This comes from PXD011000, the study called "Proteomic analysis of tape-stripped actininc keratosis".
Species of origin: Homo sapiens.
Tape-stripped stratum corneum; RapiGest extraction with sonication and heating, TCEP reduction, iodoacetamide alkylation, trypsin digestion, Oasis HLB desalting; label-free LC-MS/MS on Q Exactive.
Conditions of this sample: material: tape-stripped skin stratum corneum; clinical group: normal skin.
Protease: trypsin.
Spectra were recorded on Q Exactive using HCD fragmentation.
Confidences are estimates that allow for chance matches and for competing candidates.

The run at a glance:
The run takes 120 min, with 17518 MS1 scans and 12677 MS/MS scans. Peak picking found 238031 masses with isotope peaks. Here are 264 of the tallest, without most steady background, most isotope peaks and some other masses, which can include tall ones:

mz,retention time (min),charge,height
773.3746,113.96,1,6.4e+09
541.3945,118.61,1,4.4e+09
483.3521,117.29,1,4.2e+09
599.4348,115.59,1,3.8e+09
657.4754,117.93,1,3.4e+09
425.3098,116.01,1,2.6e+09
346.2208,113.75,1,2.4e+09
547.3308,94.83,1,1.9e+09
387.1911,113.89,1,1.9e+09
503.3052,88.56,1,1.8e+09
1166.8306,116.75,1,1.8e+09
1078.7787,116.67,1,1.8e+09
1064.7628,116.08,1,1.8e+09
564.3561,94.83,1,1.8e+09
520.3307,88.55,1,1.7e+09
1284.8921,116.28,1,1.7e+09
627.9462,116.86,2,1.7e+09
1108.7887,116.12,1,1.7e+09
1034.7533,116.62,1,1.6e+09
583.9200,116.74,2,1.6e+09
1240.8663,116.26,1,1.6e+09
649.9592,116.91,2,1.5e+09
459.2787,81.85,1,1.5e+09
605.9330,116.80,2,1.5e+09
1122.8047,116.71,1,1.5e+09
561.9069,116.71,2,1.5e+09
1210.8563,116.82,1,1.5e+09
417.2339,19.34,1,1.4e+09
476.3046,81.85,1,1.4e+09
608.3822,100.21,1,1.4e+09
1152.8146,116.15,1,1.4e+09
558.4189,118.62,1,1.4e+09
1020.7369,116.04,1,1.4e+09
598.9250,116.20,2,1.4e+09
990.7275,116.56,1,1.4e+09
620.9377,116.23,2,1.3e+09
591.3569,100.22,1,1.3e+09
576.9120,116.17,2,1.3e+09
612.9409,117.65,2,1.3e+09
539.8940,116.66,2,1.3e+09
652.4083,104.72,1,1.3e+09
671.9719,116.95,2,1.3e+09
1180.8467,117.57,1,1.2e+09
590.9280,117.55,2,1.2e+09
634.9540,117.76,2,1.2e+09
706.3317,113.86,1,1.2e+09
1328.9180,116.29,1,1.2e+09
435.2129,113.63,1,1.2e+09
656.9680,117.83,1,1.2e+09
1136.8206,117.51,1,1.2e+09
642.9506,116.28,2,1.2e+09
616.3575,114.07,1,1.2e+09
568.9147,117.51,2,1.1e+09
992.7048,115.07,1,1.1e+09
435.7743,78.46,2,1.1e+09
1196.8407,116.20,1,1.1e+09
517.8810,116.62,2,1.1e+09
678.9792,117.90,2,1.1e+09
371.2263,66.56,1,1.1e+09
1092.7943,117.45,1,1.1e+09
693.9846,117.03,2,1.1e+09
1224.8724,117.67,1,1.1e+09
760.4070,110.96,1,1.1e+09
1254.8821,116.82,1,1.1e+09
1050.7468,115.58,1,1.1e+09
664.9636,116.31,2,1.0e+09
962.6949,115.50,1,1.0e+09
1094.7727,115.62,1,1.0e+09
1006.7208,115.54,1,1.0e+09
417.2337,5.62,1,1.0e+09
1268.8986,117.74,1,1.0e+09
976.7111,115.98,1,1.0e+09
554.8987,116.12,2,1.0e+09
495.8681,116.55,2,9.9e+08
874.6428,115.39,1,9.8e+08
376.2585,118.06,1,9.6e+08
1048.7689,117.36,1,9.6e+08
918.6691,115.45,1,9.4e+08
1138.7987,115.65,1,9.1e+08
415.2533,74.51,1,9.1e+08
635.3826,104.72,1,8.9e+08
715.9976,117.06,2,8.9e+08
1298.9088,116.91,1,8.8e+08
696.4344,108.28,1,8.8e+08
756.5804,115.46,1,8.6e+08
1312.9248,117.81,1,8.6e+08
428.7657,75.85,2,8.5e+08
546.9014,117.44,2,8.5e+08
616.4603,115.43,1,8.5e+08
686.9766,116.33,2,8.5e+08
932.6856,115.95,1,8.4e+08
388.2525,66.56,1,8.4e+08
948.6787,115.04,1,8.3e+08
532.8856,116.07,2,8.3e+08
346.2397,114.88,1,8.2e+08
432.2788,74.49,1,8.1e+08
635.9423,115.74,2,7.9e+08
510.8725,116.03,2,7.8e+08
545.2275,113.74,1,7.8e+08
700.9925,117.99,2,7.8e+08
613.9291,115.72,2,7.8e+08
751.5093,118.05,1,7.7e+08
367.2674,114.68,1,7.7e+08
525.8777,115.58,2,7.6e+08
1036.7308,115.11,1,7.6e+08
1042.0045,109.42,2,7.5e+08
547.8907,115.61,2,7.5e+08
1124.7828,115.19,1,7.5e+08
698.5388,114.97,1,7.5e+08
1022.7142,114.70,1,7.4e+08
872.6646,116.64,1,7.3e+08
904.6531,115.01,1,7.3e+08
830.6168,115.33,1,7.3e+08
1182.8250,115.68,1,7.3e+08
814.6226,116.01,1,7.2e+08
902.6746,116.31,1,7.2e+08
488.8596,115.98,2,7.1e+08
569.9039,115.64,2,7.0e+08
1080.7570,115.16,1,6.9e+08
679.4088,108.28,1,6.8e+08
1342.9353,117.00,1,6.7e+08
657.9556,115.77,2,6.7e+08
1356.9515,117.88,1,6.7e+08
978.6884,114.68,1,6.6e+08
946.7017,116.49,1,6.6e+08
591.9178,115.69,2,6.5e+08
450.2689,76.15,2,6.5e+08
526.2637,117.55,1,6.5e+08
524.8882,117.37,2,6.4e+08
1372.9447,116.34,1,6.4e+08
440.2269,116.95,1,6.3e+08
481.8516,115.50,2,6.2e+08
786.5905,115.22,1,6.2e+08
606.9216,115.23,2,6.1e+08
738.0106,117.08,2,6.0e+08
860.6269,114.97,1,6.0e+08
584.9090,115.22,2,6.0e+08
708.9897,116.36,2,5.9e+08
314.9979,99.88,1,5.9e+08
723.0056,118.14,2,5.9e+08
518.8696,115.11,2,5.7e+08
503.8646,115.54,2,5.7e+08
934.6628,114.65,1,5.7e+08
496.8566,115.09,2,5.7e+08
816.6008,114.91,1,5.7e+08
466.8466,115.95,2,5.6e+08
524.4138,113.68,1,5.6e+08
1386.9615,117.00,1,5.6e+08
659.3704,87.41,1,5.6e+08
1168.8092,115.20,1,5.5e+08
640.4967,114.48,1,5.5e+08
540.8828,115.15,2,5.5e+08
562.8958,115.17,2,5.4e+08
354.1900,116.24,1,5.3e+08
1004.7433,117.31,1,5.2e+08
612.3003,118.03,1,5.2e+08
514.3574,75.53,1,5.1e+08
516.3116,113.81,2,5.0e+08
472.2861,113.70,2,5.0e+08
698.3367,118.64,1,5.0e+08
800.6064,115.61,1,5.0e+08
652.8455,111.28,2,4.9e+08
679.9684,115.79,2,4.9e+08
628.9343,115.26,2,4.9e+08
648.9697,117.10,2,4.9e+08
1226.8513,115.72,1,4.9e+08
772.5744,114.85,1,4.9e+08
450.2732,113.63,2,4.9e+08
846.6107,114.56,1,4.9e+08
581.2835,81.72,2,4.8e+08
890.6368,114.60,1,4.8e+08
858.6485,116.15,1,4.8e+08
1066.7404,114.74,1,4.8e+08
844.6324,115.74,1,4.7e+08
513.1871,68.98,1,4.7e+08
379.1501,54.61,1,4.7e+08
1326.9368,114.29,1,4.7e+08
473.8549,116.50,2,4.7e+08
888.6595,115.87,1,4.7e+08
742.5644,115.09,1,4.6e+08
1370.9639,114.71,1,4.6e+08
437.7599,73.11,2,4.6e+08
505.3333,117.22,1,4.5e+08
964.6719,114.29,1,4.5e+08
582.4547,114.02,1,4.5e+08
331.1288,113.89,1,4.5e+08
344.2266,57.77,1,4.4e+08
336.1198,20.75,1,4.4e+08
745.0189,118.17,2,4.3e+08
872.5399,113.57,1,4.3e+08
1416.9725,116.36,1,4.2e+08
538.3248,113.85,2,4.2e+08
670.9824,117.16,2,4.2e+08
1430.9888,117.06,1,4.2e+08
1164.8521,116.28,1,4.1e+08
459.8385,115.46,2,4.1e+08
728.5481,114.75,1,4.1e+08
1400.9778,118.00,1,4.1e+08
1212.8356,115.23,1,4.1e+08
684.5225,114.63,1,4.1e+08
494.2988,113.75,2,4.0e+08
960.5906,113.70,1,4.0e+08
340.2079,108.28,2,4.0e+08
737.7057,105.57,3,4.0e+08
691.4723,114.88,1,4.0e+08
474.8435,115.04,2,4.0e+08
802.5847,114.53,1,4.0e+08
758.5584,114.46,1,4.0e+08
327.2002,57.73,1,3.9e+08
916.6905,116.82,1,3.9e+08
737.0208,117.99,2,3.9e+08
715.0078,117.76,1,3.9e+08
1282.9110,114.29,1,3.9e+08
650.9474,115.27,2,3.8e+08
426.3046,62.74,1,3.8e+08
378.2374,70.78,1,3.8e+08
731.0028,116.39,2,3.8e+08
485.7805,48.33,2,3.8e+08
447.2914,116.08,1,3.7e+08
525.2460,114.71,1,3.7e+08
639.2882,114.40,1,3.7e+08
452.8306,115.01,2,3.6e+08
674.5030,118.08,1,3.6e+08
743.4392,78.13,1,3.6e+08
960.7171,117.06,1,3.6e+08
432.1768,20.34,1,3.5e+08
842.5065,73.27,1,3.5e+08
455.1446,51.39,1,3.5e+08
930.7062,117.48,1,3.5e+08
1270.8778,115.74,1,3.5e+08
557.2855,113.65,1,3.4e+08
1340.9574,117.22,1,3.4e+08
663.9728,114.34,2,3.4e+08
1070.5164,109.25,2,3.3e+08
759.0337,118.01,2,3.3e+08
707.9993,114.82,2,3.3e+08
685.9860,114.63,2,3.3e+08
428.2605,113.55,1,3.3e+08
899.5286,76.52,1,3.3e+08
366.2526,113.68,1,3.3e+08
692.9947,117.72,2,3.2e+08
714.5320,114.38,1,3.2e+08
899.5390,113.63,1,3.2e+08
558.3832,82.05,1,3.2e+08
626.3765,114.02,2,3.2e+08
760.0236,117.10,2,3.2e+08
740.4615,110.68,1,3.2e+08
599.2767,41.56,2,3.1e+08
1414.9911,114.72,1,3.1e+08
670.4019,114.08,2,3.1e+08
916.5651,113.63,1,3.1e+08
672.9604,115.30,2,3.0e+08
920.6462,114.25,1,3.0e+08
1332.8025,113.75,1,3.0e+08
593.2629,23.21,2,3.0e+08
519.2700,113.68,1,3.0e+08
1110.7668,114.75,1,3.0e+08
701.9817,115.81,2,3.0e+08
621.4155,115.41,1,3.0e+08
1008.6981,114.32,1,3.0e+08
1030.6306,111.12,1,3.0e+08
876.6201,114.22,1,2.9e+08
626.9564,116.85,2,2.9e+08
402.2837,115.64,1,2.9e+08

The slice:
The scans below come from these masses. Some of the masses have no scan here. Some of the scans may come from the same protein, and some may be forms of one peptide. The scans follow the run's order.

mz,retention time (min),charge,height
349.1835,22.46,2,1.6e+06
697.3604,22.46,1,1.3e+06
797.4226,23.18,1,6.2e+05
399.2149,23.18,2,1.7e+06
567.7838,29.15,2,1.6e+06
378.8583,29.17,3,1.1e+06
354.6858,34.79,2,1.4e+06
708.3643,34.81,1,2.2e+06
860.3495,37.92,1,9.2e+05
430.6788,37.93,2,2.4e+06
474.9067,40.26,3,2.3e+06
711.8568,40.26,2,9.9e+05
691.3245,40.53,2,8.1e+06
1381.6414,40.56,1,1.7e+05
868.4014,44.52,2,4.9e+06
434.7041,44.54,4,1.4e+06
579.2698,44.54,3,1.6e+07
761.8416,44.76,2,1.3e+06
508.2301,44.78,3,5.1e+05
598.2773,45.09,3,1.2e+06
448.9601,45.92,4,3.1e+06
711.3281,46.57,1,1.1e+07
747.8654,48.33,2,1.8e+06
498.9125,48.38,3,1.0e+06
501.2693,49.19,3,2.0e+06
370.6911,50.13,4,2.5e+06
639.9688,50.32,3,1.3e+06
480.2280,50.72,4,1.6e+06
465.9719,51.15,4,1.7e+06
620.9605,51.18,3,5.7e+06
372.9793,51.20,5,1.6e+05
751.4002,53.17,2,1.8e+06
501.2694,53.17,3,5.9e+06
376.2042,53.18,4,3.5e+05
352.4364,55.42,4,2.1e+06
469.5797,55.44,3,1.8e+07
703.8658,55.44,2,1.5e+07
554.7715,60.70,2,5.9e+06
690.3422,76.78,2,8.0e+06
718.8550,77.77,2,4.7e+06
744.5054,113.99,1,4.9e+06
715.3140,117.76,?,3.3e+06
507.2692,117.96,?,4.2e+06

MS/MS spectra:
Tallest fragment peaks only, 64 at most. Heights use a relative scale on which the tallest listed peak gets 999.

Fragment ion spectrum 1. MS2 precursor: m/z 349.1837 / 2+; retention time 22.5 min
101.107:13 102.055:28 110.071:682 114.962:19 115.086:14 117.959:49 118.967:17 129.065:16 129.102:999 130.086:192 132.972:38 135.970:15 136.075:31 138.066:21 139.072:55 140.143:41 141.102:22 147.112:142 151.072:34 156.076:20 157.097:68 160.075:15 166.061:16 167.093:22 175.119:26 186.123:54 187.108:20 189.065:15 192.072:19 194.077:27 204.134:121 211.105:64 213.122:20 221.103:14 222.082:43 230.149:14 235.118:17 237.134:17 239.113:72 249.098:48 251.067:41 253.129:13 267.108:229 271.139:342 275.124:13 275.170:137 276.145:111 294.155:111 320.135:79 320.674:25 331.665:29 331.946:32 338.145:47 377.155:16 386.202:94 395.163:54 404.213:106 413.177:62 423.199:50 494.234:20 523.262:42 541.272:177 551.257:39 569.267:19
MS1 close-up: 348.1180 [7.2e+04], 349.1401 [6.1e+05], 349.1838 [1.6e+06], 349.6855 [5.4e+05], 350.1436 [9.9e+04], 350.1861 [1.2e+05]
Peak identities:
| m/z | ion |
|---|---|
| 129.10 | a2 |
| 110.07 | immonium H |
| 271.14 | y5^2+ |
| 267.11 | HE internal |
| 130.09 | y1-17 |
| 541.27 | y5 |
| 147.11 | y1 |
| 275.17 | y3 |
| 204.13 | y2 |
| 294.16 | b3 |
| 276.15 | b3-18 |
| 404.21 | y4 |
| 386.20 | y4-18 |
| 320.14 | HEA-18 internal |
| 239.11 | HE-28 internal |
| 157.10 | b2 |
| 186.12 | y2-18 |
| 395.16 | HEAG internal |
| 423.20 | b4 |
| 249.10 | HE-18 internal |
| 338.15 | HEA internal |
| 523.26 | y5-18 |
| 551.26 | b6 |
| 102.06 | immonium E |
| 320.67 | y6^2+ |
| 494.23 | b5 |
| 187.11 | y2-17 |
| 237.13 | VH internal |
| 129.07 | AG internal |
| 101.11 | immonium K |
Possible peptides:
- GVHEAGK - 0.99
Protein: Suprabasin (SBSN, Q6UWP8) (or a close relative)

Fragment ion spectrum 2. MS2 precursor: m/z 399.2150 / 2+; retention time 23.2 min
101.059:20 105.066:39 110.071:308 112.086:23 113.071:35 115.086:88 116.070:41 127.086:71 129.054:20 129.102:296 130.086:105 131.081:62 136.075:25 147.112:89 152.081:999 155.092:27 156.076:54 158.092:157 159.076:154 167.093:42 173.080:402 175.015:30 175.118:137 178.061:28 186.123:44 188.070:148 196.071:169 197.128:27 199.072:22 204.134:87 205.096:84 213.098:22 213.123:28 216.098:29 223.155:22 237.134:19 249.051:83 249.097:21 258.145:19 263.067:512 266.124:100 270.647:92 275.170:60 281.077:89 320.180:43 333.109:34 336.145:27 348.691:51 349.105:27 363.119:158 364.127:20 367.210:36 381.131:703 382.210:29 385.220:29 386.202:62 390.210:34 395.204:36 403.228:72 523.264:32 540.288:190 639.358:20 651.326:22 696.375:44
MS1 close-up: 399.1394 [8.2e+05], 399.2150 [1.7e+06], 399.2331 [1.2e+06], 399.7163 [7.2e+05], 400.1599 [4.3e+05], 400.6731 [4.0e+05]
Peak identities:
| m/z | ion |
|---|---|
| 110.07 | immonium H |
| 129.10 | y1-18 |
| 540.29 | y5 |
| 159.08 | b2 |
| 130.09 | y1-17 |
| 270.65 | y5^2+ |
| 147.11 | y1 |
| 204.13 | y2 |
| 403.23 | y4 |
| 131.08 | a2 |
| 386.20 | y4-17 |
| 275.17 | y3 |
| 348.69 | y7^2+ |
| 186.12 | y2-18 |
| 696.38 | y7 |
| 320.18 | y6^2+ |
| 395.20 | b4 |
| 367.21 | a4 |
| 390.21 | parent-18^2+ |
| 523.26 | b5 |
| 385.22 | y4-18 |
| 651.33 | b7 |
| 639.36 | y6 |
| 258.15 | b3 |
Possible peptides:
- TGVHQAGK - 0.99
Protein: Suprabasin (SBSN, Q6UWP8)

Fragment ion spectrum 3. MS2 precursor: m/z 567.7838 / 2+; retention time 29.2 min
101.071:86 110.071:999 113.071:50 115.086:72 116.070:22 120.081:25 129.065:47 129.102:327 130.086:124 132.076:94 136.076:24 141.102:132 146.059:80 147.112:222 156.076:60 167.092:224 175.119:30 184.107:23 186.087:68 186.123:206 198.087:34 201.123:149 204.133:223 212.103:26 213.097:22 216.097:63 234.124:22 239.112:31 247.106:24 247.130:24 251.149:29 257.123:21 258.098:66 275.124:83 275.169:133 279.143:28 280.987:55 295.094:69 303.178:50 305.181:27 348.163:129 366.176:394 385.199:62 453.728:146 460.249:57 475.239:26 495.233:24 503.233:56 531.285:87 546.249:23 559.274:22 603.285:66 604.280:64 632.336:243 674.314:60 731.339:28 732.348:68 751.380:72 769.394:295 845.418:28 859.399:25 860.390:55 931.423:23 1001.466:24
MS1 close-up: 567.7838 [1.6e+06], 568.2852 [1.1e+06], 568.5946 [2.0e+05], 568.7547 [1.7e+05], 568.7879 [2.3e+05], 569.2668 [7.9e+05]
Peak identities:
| m/z | ion |
|---|---|
| 110.07 | immonium H |
| 366.18 | b3 |
| 129.10 | y1-18 |
| 769.39 | y8 |
| 632.34 | y7 |
| 204.13 | y2 |
| 147.11 | y1 |
| 186.12 | y2-18 |
| 201.12 | a2 |
| 453.73 | y9^2+ |
| 275.17 | y3 |
| 348.16 | b3-18 |
| 130.09 | y1-17 |
| 531.29 | y6 |
| 101.07 | immonium Q |
| 275.12 | HH internal |
| 751.38 | y8-18 |
| 732.35 | b7 |
| 186.09 | GQ internal |
| 604.28 | b5 |
| 385.20 | y8^2+ |
| 460.25 | y5 |
| 503.23 | b4 |
| 860.39 | b8 |
| 129.07 | AG internal |
| 239.11 | HT internal |
| 251.15 | IH internal |
| 475.24 | a4 |
| 247.13 | HH-28 internal |
| 931.42 | b9 |
| 559.27 | parent-17^2+ |
| 257.12 | AGQ internal |
Possible peptides:
- DIHHTAGQAGK - 0.99
Protein: Suprabasin (SBSN, Q6UWP8)

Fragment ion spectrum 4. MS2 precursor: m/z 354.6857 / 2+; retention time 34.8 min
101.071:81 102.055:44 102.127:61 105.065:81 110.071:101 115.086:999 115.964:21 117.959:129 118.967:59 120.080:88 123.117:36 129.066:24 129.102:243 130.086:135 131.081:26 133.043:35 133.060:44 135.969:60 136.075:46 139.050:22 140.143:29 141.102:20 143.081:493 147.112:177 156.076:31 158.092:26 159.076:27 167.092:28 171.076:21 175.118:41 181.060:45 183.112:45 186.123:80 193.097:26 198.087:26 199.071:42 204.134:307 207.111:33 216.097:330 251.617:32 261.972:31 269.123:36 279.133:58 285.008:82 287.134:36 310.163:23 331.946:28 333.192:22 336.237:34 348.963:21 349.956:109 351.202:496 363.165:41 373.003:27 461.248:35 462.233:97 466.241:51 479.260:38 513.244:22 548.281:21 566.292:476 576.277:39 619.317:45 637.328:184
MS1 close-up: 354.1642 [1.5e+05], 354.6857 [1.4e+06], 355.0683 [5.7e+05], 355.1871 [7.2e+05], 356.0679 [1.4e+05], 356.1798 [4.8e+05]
Peak identities:
| m/z | ion |
|---|---|
| 115.09 | a2 |
| 351.20 | y3 |
| 143.08 | b2 |
| 566.29 | y5 |
| 216.10 | SQ internal |
| 204.13 | y2 |
| 129.10 | y1-18 |
| 637.33 | y6 |
| 147.11 | y1 |
| 130.09 | y1-17 |
| 462.23 | y4-17 |
| 120.08 | immonium F |
| 101.07 | immonium Q |
| 186.12 | y2-18 |
| 619.32 | y6-18 |
| 363.17 | SQF internal |
| 479.26 | y4 |
| 269.12 | ASQ-18 internal |
| 287.13 | ASQ internal |
| 461.25 | y4-18 |
| 159.08 | AS internal |
| 198.09 | SQ-18 internal |
| 131.08 | AS-28 internal |
| 310.16 | y6-18^2+ |
| 333.19 | y3-18 |
| 548.28 | y5-18 |
Possible peptides:
- AASQFGK - 0.99
Protein: Suprabasin (SBSN, Q6UWP8)

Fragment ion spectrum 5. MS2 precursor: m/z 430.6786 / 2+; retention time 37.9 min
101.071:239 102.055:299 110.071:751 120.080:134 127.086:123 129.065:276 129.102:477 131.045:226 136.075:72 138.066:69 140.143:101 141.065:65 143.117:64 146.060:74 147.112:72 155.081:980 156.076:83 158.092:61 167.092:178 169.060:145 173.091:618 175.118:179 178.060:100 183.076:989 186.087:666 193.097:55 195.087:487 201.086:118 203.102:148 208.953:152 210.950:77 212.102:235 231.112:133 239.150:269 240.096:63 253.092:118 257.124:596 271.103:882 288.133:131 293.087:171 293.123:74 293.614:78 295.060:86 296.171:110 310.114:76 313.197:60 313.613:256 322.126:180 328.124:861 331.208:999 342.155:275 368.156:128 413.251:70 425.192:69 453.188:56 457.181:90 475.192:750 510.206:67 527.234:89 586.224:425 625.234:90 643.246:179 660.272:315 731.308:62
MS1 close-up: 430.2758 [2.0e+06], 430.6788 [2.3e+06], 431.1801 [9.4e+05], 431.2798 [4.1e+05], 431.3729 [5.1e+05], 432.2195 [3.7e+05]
Peak identities:
| m/z | ion |
|---|---|
| 183.08 | b2-18 |
| 271.10 | y2 |
| 328.12 | y3 |
| 110.07 | immonium H |
| 475.19 | y4 |
| 186.09 | GQ internal |
| 173.09 | a2 |
| 257.12 | AGQ internal |
| 195.09 | GH internal |
| 586.22 | y5-17 |
| 660.27 | y6 |
| 102.06 | a1 |
| 129.07 | AG internal |
| 342.16 | FGH internal |
| 101.07 | immonium Q |
| 322.13 | y6-17^2+ |
| 643.25 | y6-17 |
| 167.09 | GH-28 internal |
| 120.08 | immonium F |
| 368.16 | b4-18 |
| 201.09 | b2 |
| 253.09 | y2-18 |
| 457.18 | y4-18 |
| 293.61 | y5-17^2+ |
| 310.11 | y3-18 |
| 293.12 | y5-18^2+ |
| 240.10 | b3-18 |
| 731.31 | y7 |
| 158.09 | GQ-28 internal |
Possible peptides:
- EAGQFGHD - 0.99
Protein: Suprabasin (SBSN, Q6UWP8)

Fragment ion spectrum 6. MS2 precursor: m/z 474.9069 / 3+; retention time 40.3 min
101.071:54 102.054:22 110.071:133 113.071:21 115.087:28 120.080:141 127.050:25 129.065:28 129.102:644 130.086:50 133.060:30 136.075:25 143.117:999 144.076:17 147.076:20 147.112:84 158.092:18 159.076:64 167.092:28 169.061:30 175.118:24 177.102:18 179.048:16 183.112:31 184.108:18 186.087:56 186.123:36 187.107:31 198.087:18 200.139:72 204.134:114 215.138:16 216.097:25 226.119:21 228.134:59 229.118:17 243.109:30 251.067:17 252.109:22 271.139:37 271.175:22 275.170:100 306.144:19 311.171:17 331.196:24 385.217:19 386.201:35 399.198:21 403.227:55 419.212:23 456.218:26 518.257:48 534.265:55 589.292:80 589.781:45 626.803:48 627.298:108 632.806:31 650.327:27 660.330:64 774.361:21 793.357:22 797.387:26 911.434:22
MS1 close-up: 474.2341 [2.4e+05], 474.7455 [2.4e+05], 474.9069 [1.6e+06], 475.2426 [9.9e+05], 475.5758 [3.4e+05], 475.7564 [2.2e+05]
Peak identities:
| m/z | ion |
|---|---|
| 143.12 | a1 |
| 129.10 | y1-18 |
| 110.07 | immonium H |
| 204.13 | y2 |
| 275.17 | y3 |
| 147.11 | y1 |
| 589.29 | y6 |
| 200.14 | a2 |
| 660.33 | y7 |
| 228.13 | b2 |
| 186.09 | GQ internal |
| 403.23 | y4 |
| 534.27 | y11^2+ |
| 101.07 | immonium Q |
| 130.09 | y1-17 |
| 518.26 | y5 |
| 626.80 | y13^2+ |
| 589.78 | y12-17^2+ |
| 271.14 | GVN internal |
| 186.12 | y2-18 |
| 386.20 | y4-17 |
| 187.11 | y2-17 |
| 243.11 | GQG internal |
| 129.07 | AG internal |
| 797.39 | y8 |
| 456.22 | y9^2+ |
| 252.11 | NH internal |
| 911.43 | y9 |
| 399.20 | y8^2+ |
| 385.22 | y4-18 |
| 158.09 | GQ-28 internal |
Possible peptides:
- (cam)-LGQGVNHAADQAGK - 0.85
Protein: Suprabasin (SBSN, Q6UWP8)

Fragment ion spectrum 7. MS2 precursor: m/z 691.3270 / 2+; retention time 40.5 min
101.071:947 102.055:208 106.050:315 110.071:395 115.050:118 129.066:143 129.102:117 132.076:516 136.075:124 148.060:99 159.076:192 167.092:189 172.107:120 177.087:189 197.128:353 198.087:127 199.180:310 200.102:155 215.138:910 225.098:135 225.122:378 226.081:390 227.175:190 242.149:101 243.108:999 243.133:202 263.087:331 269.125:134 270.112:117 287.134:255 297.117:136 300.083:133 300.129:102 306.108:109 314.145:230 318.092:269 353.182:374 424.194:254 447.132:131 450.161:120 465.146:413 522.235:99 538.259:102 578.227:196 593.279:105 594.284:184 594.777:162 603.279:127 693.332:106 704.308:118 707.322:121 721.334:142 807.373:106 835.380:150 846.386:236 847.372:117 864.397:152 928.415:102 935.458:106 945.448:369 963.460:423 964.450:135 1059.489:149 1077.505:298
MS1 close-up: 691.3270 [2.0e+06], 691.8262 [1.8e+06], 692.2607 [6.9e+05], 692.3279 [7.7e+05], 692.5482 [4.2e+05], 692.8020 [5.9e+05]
Peak identities:
| m/z | ion |
|---|---|
| 243.11 | QN internal |
| 101.07 | immonium Q |
| 215.14 | a2 |
| 963.46 | b9 |
| 110.07 | immonium H |
| 225.12 | b2-18 |
| 353.18 | b3-18 |
| 945.45 | b9-18 |
| 106.05 | y1 |
| 1077.51 | b10 |
| 287.13 | y3-18 |
| 846.39 | b8-18 |
| 314.15 | QNA internal |
| 102.06 | a1 |
| 243.13 | b2 |
| 159.08 | y2-18 |
| 177.09 | y2 |
| 594.28 | b11-18^2+ |
| 594.78 | b11-17^2+ |
| 200.10 | QA internal |
| 864.40 | b8 |
| 1059.49 | b10-18 |
| 603.28 | b11^2+ |
| 172.11 | QA-28 internal |
| 847.37 | b8-17 |
| 693.33 | b6 |
| 807.37 | b7 |
| 538.26 | b5-18 |
| 242.15 | LQ internal |
Possible peptides:
- ELQNAHNGVNQAS - 0.99
Protein: Suprabasin (SBSN, Q6UWP8)

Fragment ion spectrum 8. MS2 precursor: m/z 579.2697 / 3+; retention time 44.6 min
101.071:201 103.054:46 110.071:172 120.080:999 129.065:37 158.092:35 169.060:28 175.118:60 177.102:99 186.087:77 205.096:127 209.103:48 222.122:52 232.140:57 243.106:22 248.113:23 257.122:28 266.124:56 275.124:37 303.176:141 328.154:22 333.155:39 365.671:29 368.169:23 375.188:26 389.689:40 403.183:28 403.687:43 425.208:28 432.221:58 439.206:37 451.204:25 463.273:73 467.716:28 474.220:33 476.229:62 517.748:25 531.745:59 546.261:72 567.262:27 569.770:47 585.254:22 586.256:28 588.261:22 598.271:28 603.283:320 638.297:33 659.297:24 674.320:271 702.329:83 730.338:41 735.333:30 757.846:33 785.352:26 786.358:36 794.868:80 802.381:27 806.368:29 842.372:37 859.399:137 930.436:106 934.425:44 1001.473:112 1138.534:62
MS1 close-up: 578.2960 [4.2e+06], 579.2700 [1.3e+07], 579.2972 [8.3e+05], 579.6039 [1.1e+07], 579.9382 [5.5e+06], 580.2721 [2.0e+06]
Peak identities:
| m/z | ion |
|---|---|
| 120.08 | immonium F |
| 603.28 | y6 |
| 674.32 | y7 |
| 101.07 | immonium Q |
| 110.07 | immonium H |
| 303.18 | y3 |
| 859.40 | y9 |
| 205.10 | b2 |
| 1001.47 | y11 |
| 930.44 | y10 |
| 177.10 | a2 |
| 702.33 | y15^2+ |
| 794.87 | y17^2+ |
| 186.09 | GQ internal |
| 546.26 | y5 |
| 1138.53 | y12 |
| 175.12 | y1 |
| 531.75 | b11^2+ |
| 432.22 | y4 |
| 232.14 | y2 |
| 266.12 | GAH internal |
| 209.10 | AH internal |
| 569.77 | y12^2+ |
| 934.43 | b10 |
| 403.69 | b8^2+ |
| 333.16 | b3 |
| 275.12 | HH internal |
| 439.21 | b9^2+ |
| 129.07 | GA internal |
| 842.37 | y9-17 |
| 786.36 | y17-17^2+ |
| 158.09 | y1-17 |
| 638.30 | y13^2+ |
| 757.85 | y16-17^2+ |
| 735.33 | b7 |
| 806.37 | b8 |
| 598.27 | b6 |
| 403.18 | GAHH internal |
| 257.12 | QGA internal |
| 467.72 | b10^2+ |
| 586.26 | y6-17 |
| 567.26 | b12^2+ |
| 802.38 | y8 |
| 785.35 | y8-17 |
| 368.17 | b7^2+ |
| 243.11 | GQG internal |
Possible peptides:
- FGQGAHHAAGQAGNEAGR - 0.99
Protein: Suprabasin (SBSN, Q6UWP8)

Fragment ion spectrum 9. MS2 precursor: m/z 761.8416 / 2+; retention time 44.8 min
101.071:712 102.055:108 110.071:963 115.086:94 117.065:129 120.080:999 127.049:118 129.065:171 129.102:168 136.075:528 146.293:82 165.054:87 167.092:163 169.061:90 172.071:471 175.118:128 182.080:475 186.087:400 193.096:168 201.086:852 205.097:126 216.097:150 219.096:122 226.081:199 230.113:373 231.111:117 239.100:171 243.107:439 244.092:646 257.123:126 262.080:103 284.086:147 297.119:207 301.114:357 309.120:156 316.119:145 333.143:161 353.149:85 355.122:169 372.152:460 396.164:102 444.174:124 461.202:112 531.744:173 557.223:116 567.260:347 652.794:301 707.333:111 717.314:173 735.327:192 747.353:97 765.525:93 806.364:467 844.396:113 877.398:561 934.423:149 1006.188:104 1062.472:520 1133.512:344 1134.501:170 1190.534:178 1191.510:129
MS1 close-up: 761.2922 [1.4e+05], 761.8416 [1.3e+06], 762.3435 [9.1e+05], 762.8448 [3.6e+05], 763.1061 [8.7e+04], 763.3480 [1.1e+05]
Against scan 8, the neutral mass is about 213.12 Da lighter. The peaks in common include scan 8's b2, b7, b8, b10, b11^2+ and b12^2+. Shifted by that mass: that scan's y4 to 219.10 (y2 here), y5 to 333.14 (y3 here), y7 to 461.20 (y5 here), y10 to 717.31 (y8 here).
Peak identities:
| m/z | ion |
|---|---|
| 120.08 | immonium F |
| 110.07 | immonium H |
| 201.09 | y2-18 |
| 101.07 | immonium Q |
| 244.09 | NE internal |
| 877.40 | b9 |
| 1062.47 | b11 |
| 172.07 | GN internal |
| 806.36 | b8 |
| 372.15 | y4-18 |
| 243.11 | GQG internal |
| 186.09 | GQ internal |
| 301.11 | GNE internal |
| 567.26 | b12^2+ |
| 1133.51 | b12 |
| 652.79 | b14^2+ |
| 226.08 | NE-18 internal |
| 735.33 | b7 |
| 1190.53 | b13 |
| 531.74 | b11^2+ |
| 717.31 | y8 |
| 129.07 | GA internal |
| 333.14 | y3 |
| 216.10 | NE-28 internal |
| 934.42 | b10 |
| 316.12 | y3-17 |
| 205.10 | b2 |
| 257.12 | QGA internal |
| 444.17 | y5-17 |
| 219.10 | y2 |
| 461.20 | y5 |
| 707.33 | a7 |
| 102.06 | immonium E |
Possible peptides:
- FGQGAHHAAGQAGNEA - 0.98
Protein: Suprabasin (SBSN, Q6UWP8)

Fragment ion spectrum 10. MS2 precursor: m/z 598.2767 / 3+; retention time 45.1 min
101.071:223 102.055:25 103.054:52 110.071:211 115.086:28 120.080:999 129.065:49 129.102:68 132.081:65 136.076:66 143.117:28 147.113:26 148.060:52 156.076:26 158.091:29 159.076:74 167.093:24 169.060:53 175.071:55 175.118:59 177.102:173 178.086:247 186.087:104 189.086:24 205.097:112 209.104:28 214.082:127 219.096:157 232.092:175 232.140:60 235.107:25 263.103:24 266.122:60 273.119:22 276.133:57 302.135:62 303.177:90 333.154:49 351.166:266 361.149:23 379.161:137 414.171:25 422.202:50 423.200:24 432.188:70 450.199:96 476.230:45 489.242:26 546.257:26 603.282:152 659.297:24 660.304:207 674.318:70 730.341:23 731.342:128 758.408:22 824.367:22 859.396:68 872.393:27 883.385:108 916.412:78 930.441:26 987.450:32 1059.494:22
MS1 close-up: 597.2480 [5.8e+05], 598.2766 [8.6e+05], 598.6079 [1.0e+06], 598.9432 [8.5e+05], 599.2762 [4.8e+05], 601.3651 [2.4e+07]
Peak identities:
| m/z | ion |
|---|---|
| 120.08 | immonium F |
| 101.07 | immonium Q |
| 110.07 | immonium H |
| 660.30 | y6 |
| 177.10 | a2 |
| 603.28 | y5 |
| 731.34 | y7 |
| 205.10 | b2 |
| 186.09 | GQ internal |
| 450.20 | y9-17^2+ |
| 303.18 | y3 |
| 916.41 | y9 |
| 859.40 | y8 |
| 232.14 | y2 |
| 266.12 | GAH internal |
| 175.12 | y1 |
| 129.07 | GA internal |
| 333.15 | b3 |
| 987.45 | y10 |
| 158.09 | y1-17 |
| 209.10 | AH internal |
| 489.24 | y4 |
Possible peptides:
- FGQGAHHAAGQAGNE(cam)AGR - 0.40
- FGQGAHH(cam)AAGQAGNEAGR - 0.20
- FGQGAH(cam)HAAGQAGNEAGR - 0.20
The peaks do not settle the modification site.
Protein: Suprabasin (SBSN, Q6UWP8)

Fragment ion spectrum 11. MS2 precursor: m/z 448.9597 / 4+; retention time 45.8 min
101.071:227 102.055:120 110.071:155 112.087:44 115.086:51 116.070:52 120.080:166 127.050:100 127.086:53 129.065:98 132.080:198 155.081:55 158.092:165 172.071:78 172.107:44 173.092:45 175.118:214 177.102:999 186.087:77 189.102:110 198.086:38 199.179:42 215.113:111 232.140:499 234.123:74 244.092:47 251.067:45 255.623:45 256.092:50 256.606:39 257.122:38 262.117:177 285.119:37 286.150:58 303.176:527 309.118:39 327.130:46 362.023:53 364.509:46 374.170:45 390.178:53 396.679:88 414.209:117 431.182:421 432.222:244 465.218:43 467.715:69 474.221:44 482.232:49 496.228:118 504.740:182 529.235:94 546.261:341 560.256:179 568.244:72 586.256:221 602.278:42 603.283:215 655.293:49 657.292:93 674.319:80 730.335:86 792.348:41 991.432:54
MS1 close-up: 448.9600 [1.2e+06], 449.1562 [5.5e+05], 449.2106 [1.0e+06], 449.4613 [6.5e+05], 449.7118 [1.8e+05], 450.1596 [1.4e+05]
Compared with scan 8, this peptide measures about 57.02 Da heavier. The peaks in common include that scan's y1, y2, y3, y4, y5, y6 and y7. Shifted by that mass, divided by the ion's charge: that scan's b2 to 262.12, b3 to 390.18, b6 to 655.29, b7 to 792.35, b7^2+ to 396.68.
Peak identities:
| m/z | ion |
|---|---|
| 177.10 | a1 |
| 303.18 | y3 |
| 232.14 | y2 |
| 546.26 | y5 |
| 432.22 | y4 |
| 101.07 | immonium Q |
| 586.26 | y6-17 |
| 603.28 | y6 |
| 175.12 | y1 |
| 560.26 | b11^2+ |
| 262.12 | b2 |
| 120.08 | immonium F |
| 158.09 | y1-17 |
| 110.07 | immonium H |
| 102.06 | immonium E |
| 496.23 | b10^2+ |
| 414.21 | y4-18 |
| 215.11 | y2-17 |
| 129.07 | GA internal |
| 529.24 | y5-17 |
| 657.29 | y7-17 |
| 396.68 | b7^2+ |
| 674.32 | y7 |
| 172.07 | GN internal |
| 186.09 | GQ internal |
| 234.12 | a2 |
| 467.72 | b9^2+ |
| 286.15 | y3-17 |
| 390.18 | b3 |
| 655.29 | b6 |
| 244.09 | NE internal |
| 112.09 | immonium R-17 |
| 792.35 | b7 |
| 257.12 | QGA internal |
Possible peptides:
- (cam)-FGQGAHHAAGQAGNEAGR - 0.75
Protein: Suprabasin (SBSN, Q6UWP8), if the peptide is right

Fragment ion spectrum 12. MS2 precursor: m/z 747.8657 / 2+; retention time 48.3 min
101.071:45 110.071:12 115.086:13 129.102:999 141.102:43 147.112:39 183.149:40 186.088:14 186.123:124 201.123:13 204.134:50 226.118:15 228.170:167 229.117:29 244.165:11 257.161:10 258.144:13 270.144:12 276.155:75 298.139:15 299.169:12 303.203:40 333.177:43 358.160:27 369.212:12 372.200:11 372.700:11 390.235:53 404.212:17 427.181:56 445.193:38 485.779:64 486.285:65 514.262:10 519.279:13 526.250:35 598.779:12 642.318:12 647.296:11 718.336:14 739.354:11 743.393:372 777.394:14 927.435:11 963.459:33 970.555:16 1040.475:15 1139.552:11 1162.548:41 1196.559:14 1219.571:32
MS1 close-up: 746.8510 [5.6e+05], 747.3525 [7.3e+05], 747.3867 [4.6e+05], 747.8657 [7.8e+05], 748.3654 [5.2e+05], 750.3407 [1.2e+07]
Peak identities:
| m/z | ion |
|---|---|
| 276.16 | y2 |
| 101.07 | immonium Q |
| 333.18 | y3 |
| 1162.55 | b12 |
| 963.46 | b10 |
| 1219.57 | b13 |
| 404.21 | y4 |
| 1040.48 | y10 |
| 718.34 | y7 |
| 777.39 | b8 |
| 1196.56 | y12 |
| 258.14 | y2-18 |
| 598.78 | y12^2+ |
| 299.17 | b3 |
| 110.07 | immonium H |
| 1139.55 | y11 |
| 739.35 | parent-17^2+ |
| 647.30 | y6 |
| 514.26 | y5-18 |
Possible peptides:
- LGQGVNHAADQAGKE - 0.90
Protein: Suprabasin (SBSN, Q6UWP8)

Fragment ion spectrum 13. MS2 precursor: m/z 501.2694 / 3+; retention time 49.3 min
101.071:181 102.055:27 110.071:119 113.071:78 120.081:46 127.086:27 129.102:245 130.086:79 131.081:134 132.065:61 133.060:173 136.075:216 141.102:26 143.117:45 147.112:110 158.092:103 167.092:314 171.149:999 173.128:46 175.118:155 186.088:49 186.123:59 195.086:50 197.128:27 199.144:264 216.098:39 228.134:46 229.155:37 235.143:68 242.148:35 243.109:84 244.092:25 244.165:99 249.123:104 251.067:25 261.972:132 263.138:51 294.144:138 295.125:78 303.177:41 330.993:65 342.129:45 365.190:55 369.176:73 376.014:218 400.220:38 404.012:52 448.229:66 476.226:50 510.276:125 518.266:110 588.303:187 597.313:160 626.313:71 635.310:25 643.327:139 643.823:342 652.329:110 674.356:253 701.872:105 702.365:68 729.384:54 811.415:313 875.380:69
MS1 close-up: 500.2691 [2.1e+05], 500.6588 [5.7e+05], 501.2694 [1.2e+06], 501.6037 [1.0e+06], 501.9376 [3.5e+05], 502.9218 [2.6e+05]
Peak identities:
| m/z | ion |
|---|---|
| 171.15 | a2 |
| 643.82 | y12-17^2+ |
| 167.09 | HG-28 internal |
| 811.42 | y8 |
| 199.14 | b2 |
| 674.36 | y7 |
| 588.30 | y11^2+ |
| 101.07 | immonium Q |
| 175.12 | y1 |
| 643.33 | y12-18^2+ |
| 110.07 | immonium H |
| 652.33 | y12^2+ |
| 518.27 | y5 |
| 701.87 | y13^2+ |
| 158.09 | y1-17 |
| 365.19 | GLH(cam) internal |
| 195.09 | HG internal |
| 186.09 | QG internal |
| 228.13 | VQ internal |
| 303.18 | y3 |
| 216.10 | SQ internal |
Possible peptides:
- VVQGLH(cam)HGVSQAGR - 0.70
Protein: Suprabasin (SBSN, Q6UWP8), if the peptide is right

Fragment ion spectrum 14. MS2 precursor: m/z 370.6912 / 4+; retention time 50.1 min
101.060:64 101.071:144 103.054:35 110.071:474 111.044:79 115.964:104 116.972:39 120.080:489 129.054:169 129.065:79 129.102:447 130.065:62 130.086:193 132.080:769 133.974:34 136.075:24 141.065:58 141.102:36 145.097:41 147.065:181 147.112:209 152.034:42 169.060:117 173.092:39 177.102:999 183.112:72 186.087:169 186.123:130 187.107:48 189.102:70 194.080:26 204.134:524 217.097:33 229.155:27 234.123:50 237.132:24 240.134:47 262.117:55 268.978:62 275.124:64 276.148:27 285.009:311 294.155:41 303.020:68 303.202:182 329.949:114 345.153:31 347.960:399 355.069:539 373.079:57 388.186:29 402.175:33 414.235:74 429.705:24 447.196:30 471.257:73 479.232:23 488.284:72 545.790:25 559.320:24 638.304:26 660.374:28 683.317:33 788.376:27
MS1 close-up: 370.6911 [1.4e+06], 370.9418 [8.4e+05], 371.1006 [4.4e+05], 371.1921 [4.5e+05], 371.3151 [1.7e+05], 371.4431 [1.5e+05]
Peak identities:
| m/z | ion |
|---|---|
| 177.10 | a1 |
| 204.13 | y2 |
| 120.08 | immonium F |
| 110.07 | immonium H |
| 129.10 | y1-18 |
| 147.11 | y1 |
| 130.09 | y1-17 |
| 303.20 | y3 |
| 186.09 | GQ internal |
| 101.07 | immonium Q |
| 186.12 | y2-18 |
| 129.07 | AG internal |
| 414.24 | y4-17 |
| 471.26 | y5-17 |
| 488.28 | y5 |
| 275.12 | HH internal |
| 262.12 | b2 |
| 234.12 | a2 |
| 187.11 | y2-17 |
| 294.16 | GVH internal |
| 145.10 | TA-28 internal |
| 173.09 | TA internal |
| 402.18 | b7-17^2+ |
| 683.32 | b6 |
| 447.20 | b4 |
| 660.37 | y7 |
| 545.79 | y11^2+ |
| 237.13 | VH internal |
| 559.32 | y6 |
Possible peptides:
- (cam)-FGQGVHHTAGQVGK - 0.70
Protein: Suprabasin (SBSN, Q6UWP8), if the peptide is right

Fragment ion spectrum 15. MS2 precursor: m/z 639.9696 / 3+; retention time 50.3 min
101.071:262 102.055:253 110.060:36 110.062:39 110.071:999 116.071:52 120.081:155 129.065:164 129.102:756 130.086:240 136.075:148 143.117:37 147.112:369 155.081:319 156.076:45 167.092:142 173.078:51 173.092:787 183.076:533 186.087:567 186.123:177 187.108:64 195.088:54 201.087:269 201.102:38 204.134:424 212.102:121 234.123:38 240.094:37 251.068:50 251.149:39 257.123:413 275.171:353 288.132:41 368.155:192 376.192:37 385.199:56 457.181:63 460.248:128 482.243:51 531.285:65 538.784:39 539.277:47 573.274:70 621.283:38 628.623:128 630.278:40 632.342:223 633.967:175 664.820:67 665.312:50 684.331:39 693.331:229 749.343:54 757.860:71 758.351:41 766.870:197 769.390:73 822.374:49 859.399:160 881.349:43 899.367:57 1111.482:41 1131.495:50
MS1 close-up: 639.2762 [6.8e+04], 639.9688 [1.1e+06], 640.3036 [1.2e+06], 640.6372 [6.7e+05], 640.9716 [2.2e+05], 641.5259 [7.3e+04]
Peak identities:
| m/z | ion |
|---|---|
| 110.07 | immonium H |
| 173.09 | a2 |
| 129.10 | y1-18 |
| 186.09 | GQ internal |
| 183.08 | b2-18 |
| 204.13 | y2 |
| 257.12 | AGQ internal |
| 147.11 | y1 |
| 275.17 | y3 |
| 201.09 | b2 |
| 101.07 | immonium Q |
| 102.06 | a1 |
| 130.09 | y1-17 |
| 693.33 | y13^2+ |
| 632.34 | y7 |
| 766.87 | y14^2+ |
| 368.16 | b4-18 |
| 186.12 | y2-18 |
| 633.97 | parent-18^3+ |
| 129.07 | AG internal |
| 859.40 | y16^2+ |
| 120.08 | immonium F |
| 167.09 | GH-28 internal |
| 460.25 | y5 |
| 769.39 | y8 |
| 757.86 | y14-18^2+ |
| 573.27 | y16^3+ |
| 664.82 | y12^2+ |
| 531.29 | y6 |
| 187.11 | y2-17 |
| 457.18 | FGHD internal |
| 385.20 | y8^2+ |
| 195.09 | GH internal |
| 749.34 | b14-18^2+ |
| 482.24 | y9^2+ |
| 1131.50 | b10-18 |
| 822.37 | b15^2+ |
| 758.35 | b14^2+ |
| 538.78 | y10^2+ |
| 684.33 | y13-18^2+ |
| 240.09 | b3-18 |
| 376.19 | y8-18^2+ |
Possible peptides:
- EAGQFGHDIH(cam)HTAGQAGK - 0.50
- EAGQFGH(cam)DIHHTAGQAGK - 0.35
The peaks do not settle the modification site.
Protein: Suprabasin (SBSN, Q6UWP8)

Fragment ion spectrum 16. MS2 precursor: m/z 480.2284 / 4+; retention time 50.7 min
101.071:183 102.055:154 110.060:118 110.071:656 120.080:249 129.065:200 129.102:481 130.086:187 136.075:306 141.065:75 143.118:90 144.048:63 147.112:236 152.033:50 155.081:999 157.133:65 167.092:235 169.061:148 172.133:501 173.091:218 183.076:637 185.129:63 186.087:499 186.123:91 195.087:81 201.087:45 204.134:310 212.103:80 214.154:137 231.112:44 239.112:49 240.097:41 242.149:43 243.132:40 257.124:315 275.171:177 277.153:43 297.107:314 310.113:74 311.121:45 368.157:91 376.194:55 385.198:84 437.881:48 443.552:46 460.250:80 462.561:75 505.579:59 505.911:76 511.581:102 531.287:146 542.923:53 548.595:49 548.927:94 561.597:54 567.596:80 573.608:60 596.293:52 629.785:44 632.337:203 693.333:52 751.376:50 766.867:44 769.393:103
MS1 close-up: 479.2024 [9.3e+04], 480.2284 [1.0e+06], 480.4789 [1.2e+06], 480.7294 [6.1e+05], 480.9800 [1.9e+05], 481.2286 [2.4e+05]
Compared with scan 3, this peptide measures about 783.33 Da heavier. The peaks in common include scan 3's y1, y2, y3, y5, y6, y7, y8 and y8^2+.
Peak identities:
| m/z | ion |
|---|---|
| 110.07 | immonium H |
| 183.08 | b2-18 |
| 186.09 | GQ internal |
| 129.10 | y1-18 |
| 257.12 | AGQ internal |
| 204.13 | y2 |
| 120.08 | immonium F |
| 147.11 | y1 |
| 167.09 | GH-28 internal |
| 173.09 | a2 |
| 632.34 | y7 |
| 129.07 | AG internal |
| 130.09 | y1-17 |
| 101.07 | immonium Q |
| 275.17 | y3 |
| 102.06 | a1 |
| 531.29 | y6 |
| 769.39 | y8 |
| 511.58 | y14^3+ |
| 368.16 | b4-18 |
| 186.12 | y2-18 |
| 385.20 | y8^2+ |
| 195.09 | GH internal |
| 460.25 | y5 |
| 462.56 | y13^3+ |
| 310.11 | GHD internal |
| 376.19 | y8-18^2+ |
| 596.29 | y11^2+ |
| 693.33 | y13^2+ |
| 751.38 | y8-18 |
| 239.11 | HT internal |
| 443.55 | y12^3+ |
| 201.09 | b2 |
| 766.87 | y14^2+ |
| 240.10 | b3-18 |
Possible peptides:
- EAGQFGHDIH(cam)HTAGQAGK - 0.60
- EAGQFGH(cam)DIHHTAGQAGK - 0.10
- EAGQFGHD(cam)IHHTAGQAGK - 0.05
The peaks do not settle the modification site.
Protein: Suprabasin (SBSN, Q6UWP8), if the peptide is right

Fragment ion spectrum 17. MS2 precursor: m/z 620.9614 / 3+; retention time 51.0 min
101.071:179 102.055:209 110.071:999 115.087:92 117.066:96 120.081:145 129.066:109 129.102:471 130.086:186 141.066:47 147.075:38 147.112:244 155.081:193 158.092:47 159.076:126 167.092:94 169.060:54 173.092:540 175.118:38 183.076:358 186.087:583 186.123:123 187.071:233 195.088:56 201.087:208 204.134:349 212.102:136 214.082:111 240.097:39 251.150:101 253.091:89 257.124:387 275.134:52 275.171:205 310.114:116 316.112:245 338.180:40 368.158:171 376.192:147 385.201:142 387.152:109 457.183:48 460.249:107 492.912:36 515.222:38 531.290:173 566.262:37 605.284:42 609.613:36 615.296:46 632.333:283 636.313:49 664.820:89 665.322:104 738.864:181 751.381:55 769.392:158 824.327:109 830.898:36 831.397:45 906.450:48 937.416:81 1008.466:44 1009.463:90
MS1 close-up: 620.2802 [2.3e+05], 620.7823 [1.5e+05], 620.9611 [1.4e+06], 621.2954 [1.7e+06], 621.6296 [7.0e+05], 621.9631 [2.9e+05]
Compared with scan 3, this peptide measures about 726.31 Da heavier. Recurring here: scan 3's y1, y2, y3, y5, y6, y7, y8 and y8^2+.
Peak identities:
| m/z | ion |
|---|---|
| 110.07 | immonium H |
| 186.09 | GQ internal |
| 173.09 | a2 |
| 129.10 | y1-18 |
| 257.12 | AGQ internal |
| 183.08 | b2-18 |
| 204.13 | y2 |
| 632.33 | y7 |
| 147.11 | y1 |
| 102.06 | a1 |
| 201.09 | b2 |
| 275.17 | y3 |
| 130.09 | y1-17 |
| 101.07 | immonium Q |
| 531.29 | y6 |
| 368.16 | b4-18 |
| 769.39 | y8 |
| 376.19 | y8-18^2+ |
| 120.08 | immonium F |
| 385.20 | y8^2+ |
| 186.12 | y2-18 |
| 310.11 | GHD internal |
| 129.07 | AG internal |
| 824.33 | b8-18 |
| 460.25 | y5 |
| 665.32 | y13^2+ 13C |
| 251.15 | IH internal |
| 167.09 | GH-28 internal |
| 253.09 | HD internal |
| 664.82 | y13^2+ |
| 937.42 | b9-18 |
| 195.09 | GH internal |
| 751.38 | y8-18 |
| 636.31 | y12^2+ |
| 457.18 | FGHD internal |
| 906.45 | y9 |
| 158.09 | GQ-28 internal |
| 831.40 | y16^2+ 13C |
| 240.10 | b3-18 |
| 515.22 | b5-18 |
| 830.90 | y16^2+ |
Possible peptides:
- EAGQFGHDIHHTAGQAGK - 0.99
Protein: Suprabasin (SBSN, Q6UWP8)

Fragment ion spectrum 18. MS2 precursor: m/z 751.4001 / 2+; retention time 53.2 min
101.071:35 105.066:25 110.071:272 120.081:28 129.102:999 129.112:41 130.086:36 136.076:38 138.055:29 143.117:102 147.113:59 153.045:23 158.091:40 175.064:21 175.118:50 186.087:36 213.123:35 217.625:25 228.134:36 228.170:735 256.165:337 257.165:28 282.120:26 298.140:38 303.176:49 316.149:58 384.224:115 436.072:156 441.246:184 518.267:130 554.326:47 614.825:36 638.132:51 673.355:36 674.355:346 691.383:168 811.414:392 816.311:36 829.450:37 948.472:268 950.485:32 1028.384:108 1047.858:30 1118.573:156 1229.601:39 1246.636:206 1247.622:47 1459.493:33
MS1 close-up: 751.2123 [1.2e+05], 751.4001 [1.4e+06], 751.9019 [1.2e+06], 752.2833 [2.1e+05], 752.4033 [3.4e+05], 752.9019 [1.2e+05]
Peak identities:
| m/z | ion |
|---|---|
| 129.10 | a1 |
| 228.17 | a2 |
| 811.41 | y8 |
| 674.36 | y7 |
| 256.17 | b2 |
| 110.07 | immonium H |
| 948.47 | y9 |
| 1246.64 | y12 |
| 441.25 | b4 |
| 691.38 | b6 |
| 1118.57 | y11 |
| 518.27 | y5 |
| 384.22 | b3 |
| 175.12 | y1 |
| 303.18 | y3 |
| 554.33 | b5 |
| 129.11 | immonium R |
| 158.09 | y1-17 |
| 1229.60 | y12-17 |
| 186.09 | QG internal |
| 228.13 | VQ internal |
| 673.36 | y13^2+ |
| 101.07 | immonium Q |
Possible peptides:
- (cam)-VVQGLHHGVSQAGR - 0.90
Protein: Suprabasin (SBSN, Q6UWP8)

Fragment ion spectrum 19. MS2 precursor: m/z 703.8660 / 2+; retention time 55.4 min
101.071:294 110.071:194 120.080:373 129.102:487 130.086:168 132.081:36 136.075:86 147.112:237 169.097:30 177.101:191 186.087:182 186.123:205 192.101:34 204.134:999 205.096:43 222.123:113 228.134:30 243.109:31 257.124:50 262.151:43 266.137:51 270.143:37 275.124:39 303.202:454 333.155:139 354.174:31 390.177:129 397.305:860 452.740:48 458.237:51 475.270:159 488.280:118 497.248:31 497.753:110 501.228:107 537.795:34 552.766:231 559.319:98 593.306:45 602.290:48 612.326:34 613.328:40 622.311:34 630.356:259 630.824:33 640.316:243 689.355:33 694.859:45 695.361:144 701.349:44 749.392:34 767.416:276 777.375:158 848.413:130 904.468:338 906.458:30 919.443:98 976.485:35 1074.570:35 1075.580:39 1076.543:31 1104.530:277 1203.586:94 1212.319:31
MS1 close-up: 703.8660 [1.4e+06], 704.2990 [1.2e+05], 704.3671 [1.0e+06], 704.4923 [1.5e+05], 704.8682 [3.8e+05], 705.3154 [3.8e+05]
Peak identities:
| m/z | ion |
|---|---|
| 204.13 | y2 |
| 129.10 | y1-18 |
| 303.20 | y3 |
| 120.08 | immonium F |
| 904.47 | y9 |
| 101.07 | immonium Q |
| 1104.53 | b11 |
| 767.42 | y8 |
| 630.36 | y7 |
| 640.32 | b6 |
| 147.11 | y1 |
| 552.77 | b11^2+ |
| 186.12 | y2-18 |
| 110.07 | immonium H |
| 177.10 | a2 |
| 186.09 | GQ internal |
| 130.09 | y1-17 |
| 777.38 | b7 |
| 695.36 | parent-17^2+ |
| 333.16 | b3 |
| 848.41 | b8 |
| 390.18 | b4 |
| 488.28 | y5 |
| 919.44 | b9 |
| 559.32 | y6 |
| 1203.59 | b12 |
| 257.12 | AGQ internal |
| 452.74 | y9^2+ |
| 694.86 | parent-18^2+ |
| 593.31 | b12-18^2+ |
| 205.10 | b2 |
| 613.33 | y7-17 |
| 1075.58 | y11 13C |
| 275.12 | HH internal |
| 976.49 | b10 |
| 1074.57 | y11 |
| 612.33 | a6 |
| 622.31 | b6-18 |
| 537.80 | y11^2+ |
| 243.11 | GQG internal |
| 228.13 | QV internal |
Possible peptides:
- FGQGIHHAAGQVGK - 0.99
Protein: Suprabasin (SBSN, Q6UWP8)

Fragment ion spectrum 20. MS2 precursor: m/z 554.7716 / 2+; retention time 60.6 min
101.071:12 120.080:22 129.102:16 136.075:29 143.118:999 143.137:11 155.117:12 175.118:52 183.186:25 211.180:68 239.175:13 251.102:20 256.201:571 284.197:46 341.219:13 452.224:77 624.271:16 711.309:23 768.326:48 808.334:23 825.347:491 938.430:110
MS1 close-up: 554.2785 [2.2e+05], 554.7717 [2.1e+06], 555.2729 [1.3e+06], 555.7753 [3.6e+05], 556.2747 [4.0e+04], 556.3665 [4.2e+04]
Peak identities: none
Possible peptides: none found

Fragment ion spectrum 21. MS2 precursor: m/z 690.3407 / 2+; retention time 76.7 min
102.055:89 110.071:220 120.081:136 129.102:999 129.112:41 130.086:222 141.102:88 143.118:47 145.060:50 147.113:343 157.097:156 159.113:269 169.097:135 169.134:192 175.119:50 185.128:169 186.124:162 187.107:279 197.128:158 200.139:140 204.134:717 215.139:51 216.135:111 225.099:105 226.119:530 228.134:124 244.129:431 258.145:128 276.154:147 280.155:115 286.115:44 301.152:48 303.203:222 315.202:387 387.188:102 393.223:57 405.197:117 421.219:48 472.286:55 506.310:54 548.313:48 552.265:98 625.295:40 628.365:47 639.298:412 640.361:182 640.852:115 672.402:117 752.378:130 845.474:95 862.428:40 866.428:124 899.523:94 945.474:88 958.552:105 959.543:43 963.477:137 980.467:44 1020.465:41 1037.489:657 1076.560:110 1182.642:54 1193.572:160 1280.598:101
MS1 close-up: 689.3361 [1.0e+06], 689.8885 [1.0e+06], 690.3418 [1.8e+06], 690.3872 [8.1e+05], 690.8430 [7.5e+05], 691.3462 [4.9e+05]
Peak identities:
| m/z | ion |
|---|---|
| 129.10 | y1-18 |
| 1037.49 | y9 |
| 226.12 | b3-18 |
| 244.13 | b3 |
| 639.30 | y5 |
| 147.11 | y1 |
| 187.11 | b2 |
| 159.11 | a2 |
| 130.09 | y1-17 |
| 1193.57 | y11 |
| 157.10 | GV internal |
| 276.15 | y2 |
| 200.14 | NI-28 internal |
| 120.08 | immonium F |
| 169.10 | b2-18 |
| 752.38 | y6 |
| 258.15 | y2-18 |
| 866.43 | y7 |
| 228.13 | NI internal |
| 405.20 | y3 |
| 216.14 | a3 |
| 387.19 | y3-18 |
| 1280.60 | y12 |
| 552.27 | y4 |
| 102.06 | immonium E |
| 145.06 | SG internal |
| 301.15 | SGVG internal |
| 980.47 | y8 |
| 286.12 | GNN internal |
| 1020.47 | y9-17 |
Possible peptides:
- VSGVGNNISFEEK - 0.99
Protein: Alpha-2-macroglobulin-like protein 1 (A2ML1, A8K2U0)

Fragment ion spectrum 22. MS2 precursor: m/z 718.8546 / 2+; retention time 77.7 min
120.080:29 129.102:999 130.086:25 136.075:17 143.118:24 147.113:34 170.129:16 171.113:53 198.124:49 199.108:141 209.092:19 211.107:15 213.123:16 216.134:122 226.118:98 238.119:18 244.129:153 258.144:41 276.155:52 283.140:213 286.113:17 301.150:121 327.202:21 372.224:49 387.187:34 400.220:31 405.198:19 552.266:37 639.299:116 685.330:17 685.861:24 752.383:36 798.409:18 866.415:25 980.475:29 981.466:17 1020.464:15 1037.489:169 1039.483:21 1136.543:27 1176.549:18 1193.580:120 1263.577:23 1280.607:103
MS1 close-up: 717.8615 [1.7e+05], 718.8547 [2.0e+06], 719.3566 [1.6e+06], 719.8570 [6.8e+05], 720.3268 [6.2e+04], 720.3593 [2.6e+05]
Compared with scan 21, the neutral mass is about 57.03 Da heavier. Shared peaks include scan 21's y3, y4, y5, y6, y8, y9, y11 and y12. Shifted by that mass: that scan's b2 to 244.13, b3 to 301.15.
Peak identities:
| m/z | ion |
|---|---|
| 129.10 | a1 |
| 283.14 | b3-18 |
| 1037.49 | y9 |
| 244.13 | b2 |
| 216.13 | a2 |
| 301.15 | b3 |
| 1193.58 | y11 |
| 639.30 | y5 |
| 1280.61 | y12 |
| 226.12 | b2-18 |
| 276.16 | y2 |
| 372.22 | a4 |
| 258.14 | y2-18 |
| 552.27 | y4 |
| 752.38 | y6 |
| 387.19 | y3-18 |
| 147.11 | y1 |
| 400.22 | b4 |
| 980.48 | y8 |
| 120.08 | immonium F |
| 130.09 | y1-17 |
| 1263.58 | y12-17 |
| 405.20 | y3 |
| 798.41 | b8 |
| 1176.55 | y11-17 |
| 685.33 | b7 |
| 286.11 | GNN internal |
| 1020.46 | y9-17 |
Possible peptides:
- (cam)-VSGVGNNISFEEK - 0.85
Protein: Alpha-2-macroglobulin-like protein 1 (A2ML1, A8K2U0)

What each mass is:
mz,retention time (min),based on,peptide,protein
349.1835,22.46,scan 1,GVHEAGK,SBSN (or a close relative)
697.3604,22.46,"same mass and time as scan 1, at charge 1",GVHEAGK,SBSN (or a close relative)
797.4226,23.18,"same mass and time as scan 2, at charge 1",TGVHQAGK,SBSN
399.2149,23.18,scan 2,TGVHQAGK,SBSN
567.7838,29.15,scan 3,DIHHTAGQAGK,SBSN
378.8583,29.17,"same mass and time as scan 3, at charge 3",DIHHTAGQAGK,SBSN
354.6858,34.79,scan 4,AASQFGK,SBSN
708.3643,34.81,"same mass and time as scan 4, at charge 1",AASQFGK,SBSN
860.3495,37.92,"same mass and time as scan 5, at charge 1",EAGQFGHD,SBSN
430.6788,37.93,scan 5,EAGQFGHD,SBSN
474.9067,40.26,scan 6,(cam)-LGQGVNHAADQAGK,SBSN
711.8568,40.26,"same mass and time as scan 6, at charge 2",(cam)-LGQGVNHAADQAGK,SBSN
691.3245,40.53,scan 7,ELQNAHNGVNQAS,SBSN
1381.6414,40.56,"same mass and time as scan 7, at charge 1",ELQNAHNGVNQAS,SBSN
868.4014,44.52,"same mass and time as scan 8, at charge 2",FGQGAHHAAGQAGNEAGR,SBSN
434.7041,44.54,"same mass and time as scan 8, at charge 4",FGQGAHHAAGQAGNEAGR,SBSN
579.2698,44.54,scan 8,FGQGAHHAAGQAGNEAGR,SBSN
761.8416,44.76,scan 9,FGQGAHHAAGQAGNEA,SBSN
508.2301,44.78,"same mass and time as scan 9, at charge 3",FGQGAHHAAGQAGNEA,SBSN
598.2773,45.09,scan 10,FGQGAHHAAGQAGNE(cam)AGR (site uncertain),SBSN
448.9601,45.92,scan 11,(cam)-FGQGAHHAAGQAGNEAGR (uncertain),"SBSN, if the peptide is right"
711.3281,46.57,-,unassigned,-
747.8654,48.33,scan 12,LGQGVNHAADQAGKE,SBSN
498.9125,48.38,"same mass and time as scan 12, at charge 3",LGQGVNHAADQAGKE,SBSN
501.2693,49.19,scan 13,VVQGLH(cam)HGVSQAGR (uncertain),"SBSN, if the peptide is right"
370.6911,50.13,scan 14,(cam)-FGQGVHHTAGQVGK (uncertain),"SBSN, if the peptide is right"
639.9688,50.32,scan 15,EAGQFGHDIH(cam)HTAGQAGK (site uncertain),SBSN
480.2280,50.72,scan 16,EAGQFGHDIH(cam)HTAGQAGK (uncertain),"SBSN, if the peptide is right"
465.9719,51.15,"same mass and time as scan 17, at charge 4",EAGQFGHDIHHTAGQAGK,SBSN
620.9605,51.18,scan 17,EAGQFGHDIHHTAGQAGK,SBSN
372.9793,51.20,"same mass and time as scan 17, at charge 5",EAGQFGHDIHHTAGQAGK,SBSN
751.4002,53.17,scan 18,(cam)-VVQGLHHGVSQAGR,SBSN
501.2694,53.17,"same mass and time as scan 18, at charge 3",(cam)-VVQGLHHGVSQAGR,SBSN
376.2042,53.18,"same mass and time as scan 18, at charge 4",(cam)-VVQGLHHGVSQAGR,SBSN
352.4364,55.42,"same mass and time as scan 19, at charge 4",FGQGIHHAAGQVGK,SBSN
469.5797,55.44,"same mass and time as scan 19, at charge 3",FGQGIHHAAGQVGK,SBSN
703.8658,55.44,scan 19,FGQGIHHAAGQVGK,SBSN
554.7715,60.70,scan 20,unassigned,-
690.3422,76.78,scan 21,VSGVGNNISFEEK,A2ML1
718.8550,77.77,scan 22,(cam)-VSGVGNNISFEEK,A2ML1
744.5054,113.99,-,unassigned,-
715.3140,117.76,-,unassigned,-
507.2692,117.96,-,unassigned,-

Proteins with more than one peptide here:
- Scans 1, 2, 3, 4, 5, 6, 7, 8, 9, 10, 12, 15, 17, 18 and 19: 13 peptides of Suprabasin (SBSN, Q6UWP8). These scans cover residues 224-237, 242-259, 357-363, 404-435, 447-453, 482-489, 494-508 and 526-538 of its 590 residues. 1 of the peptides could also come from a close relative. Scans 11, 13, 14 and 16 may belong here too.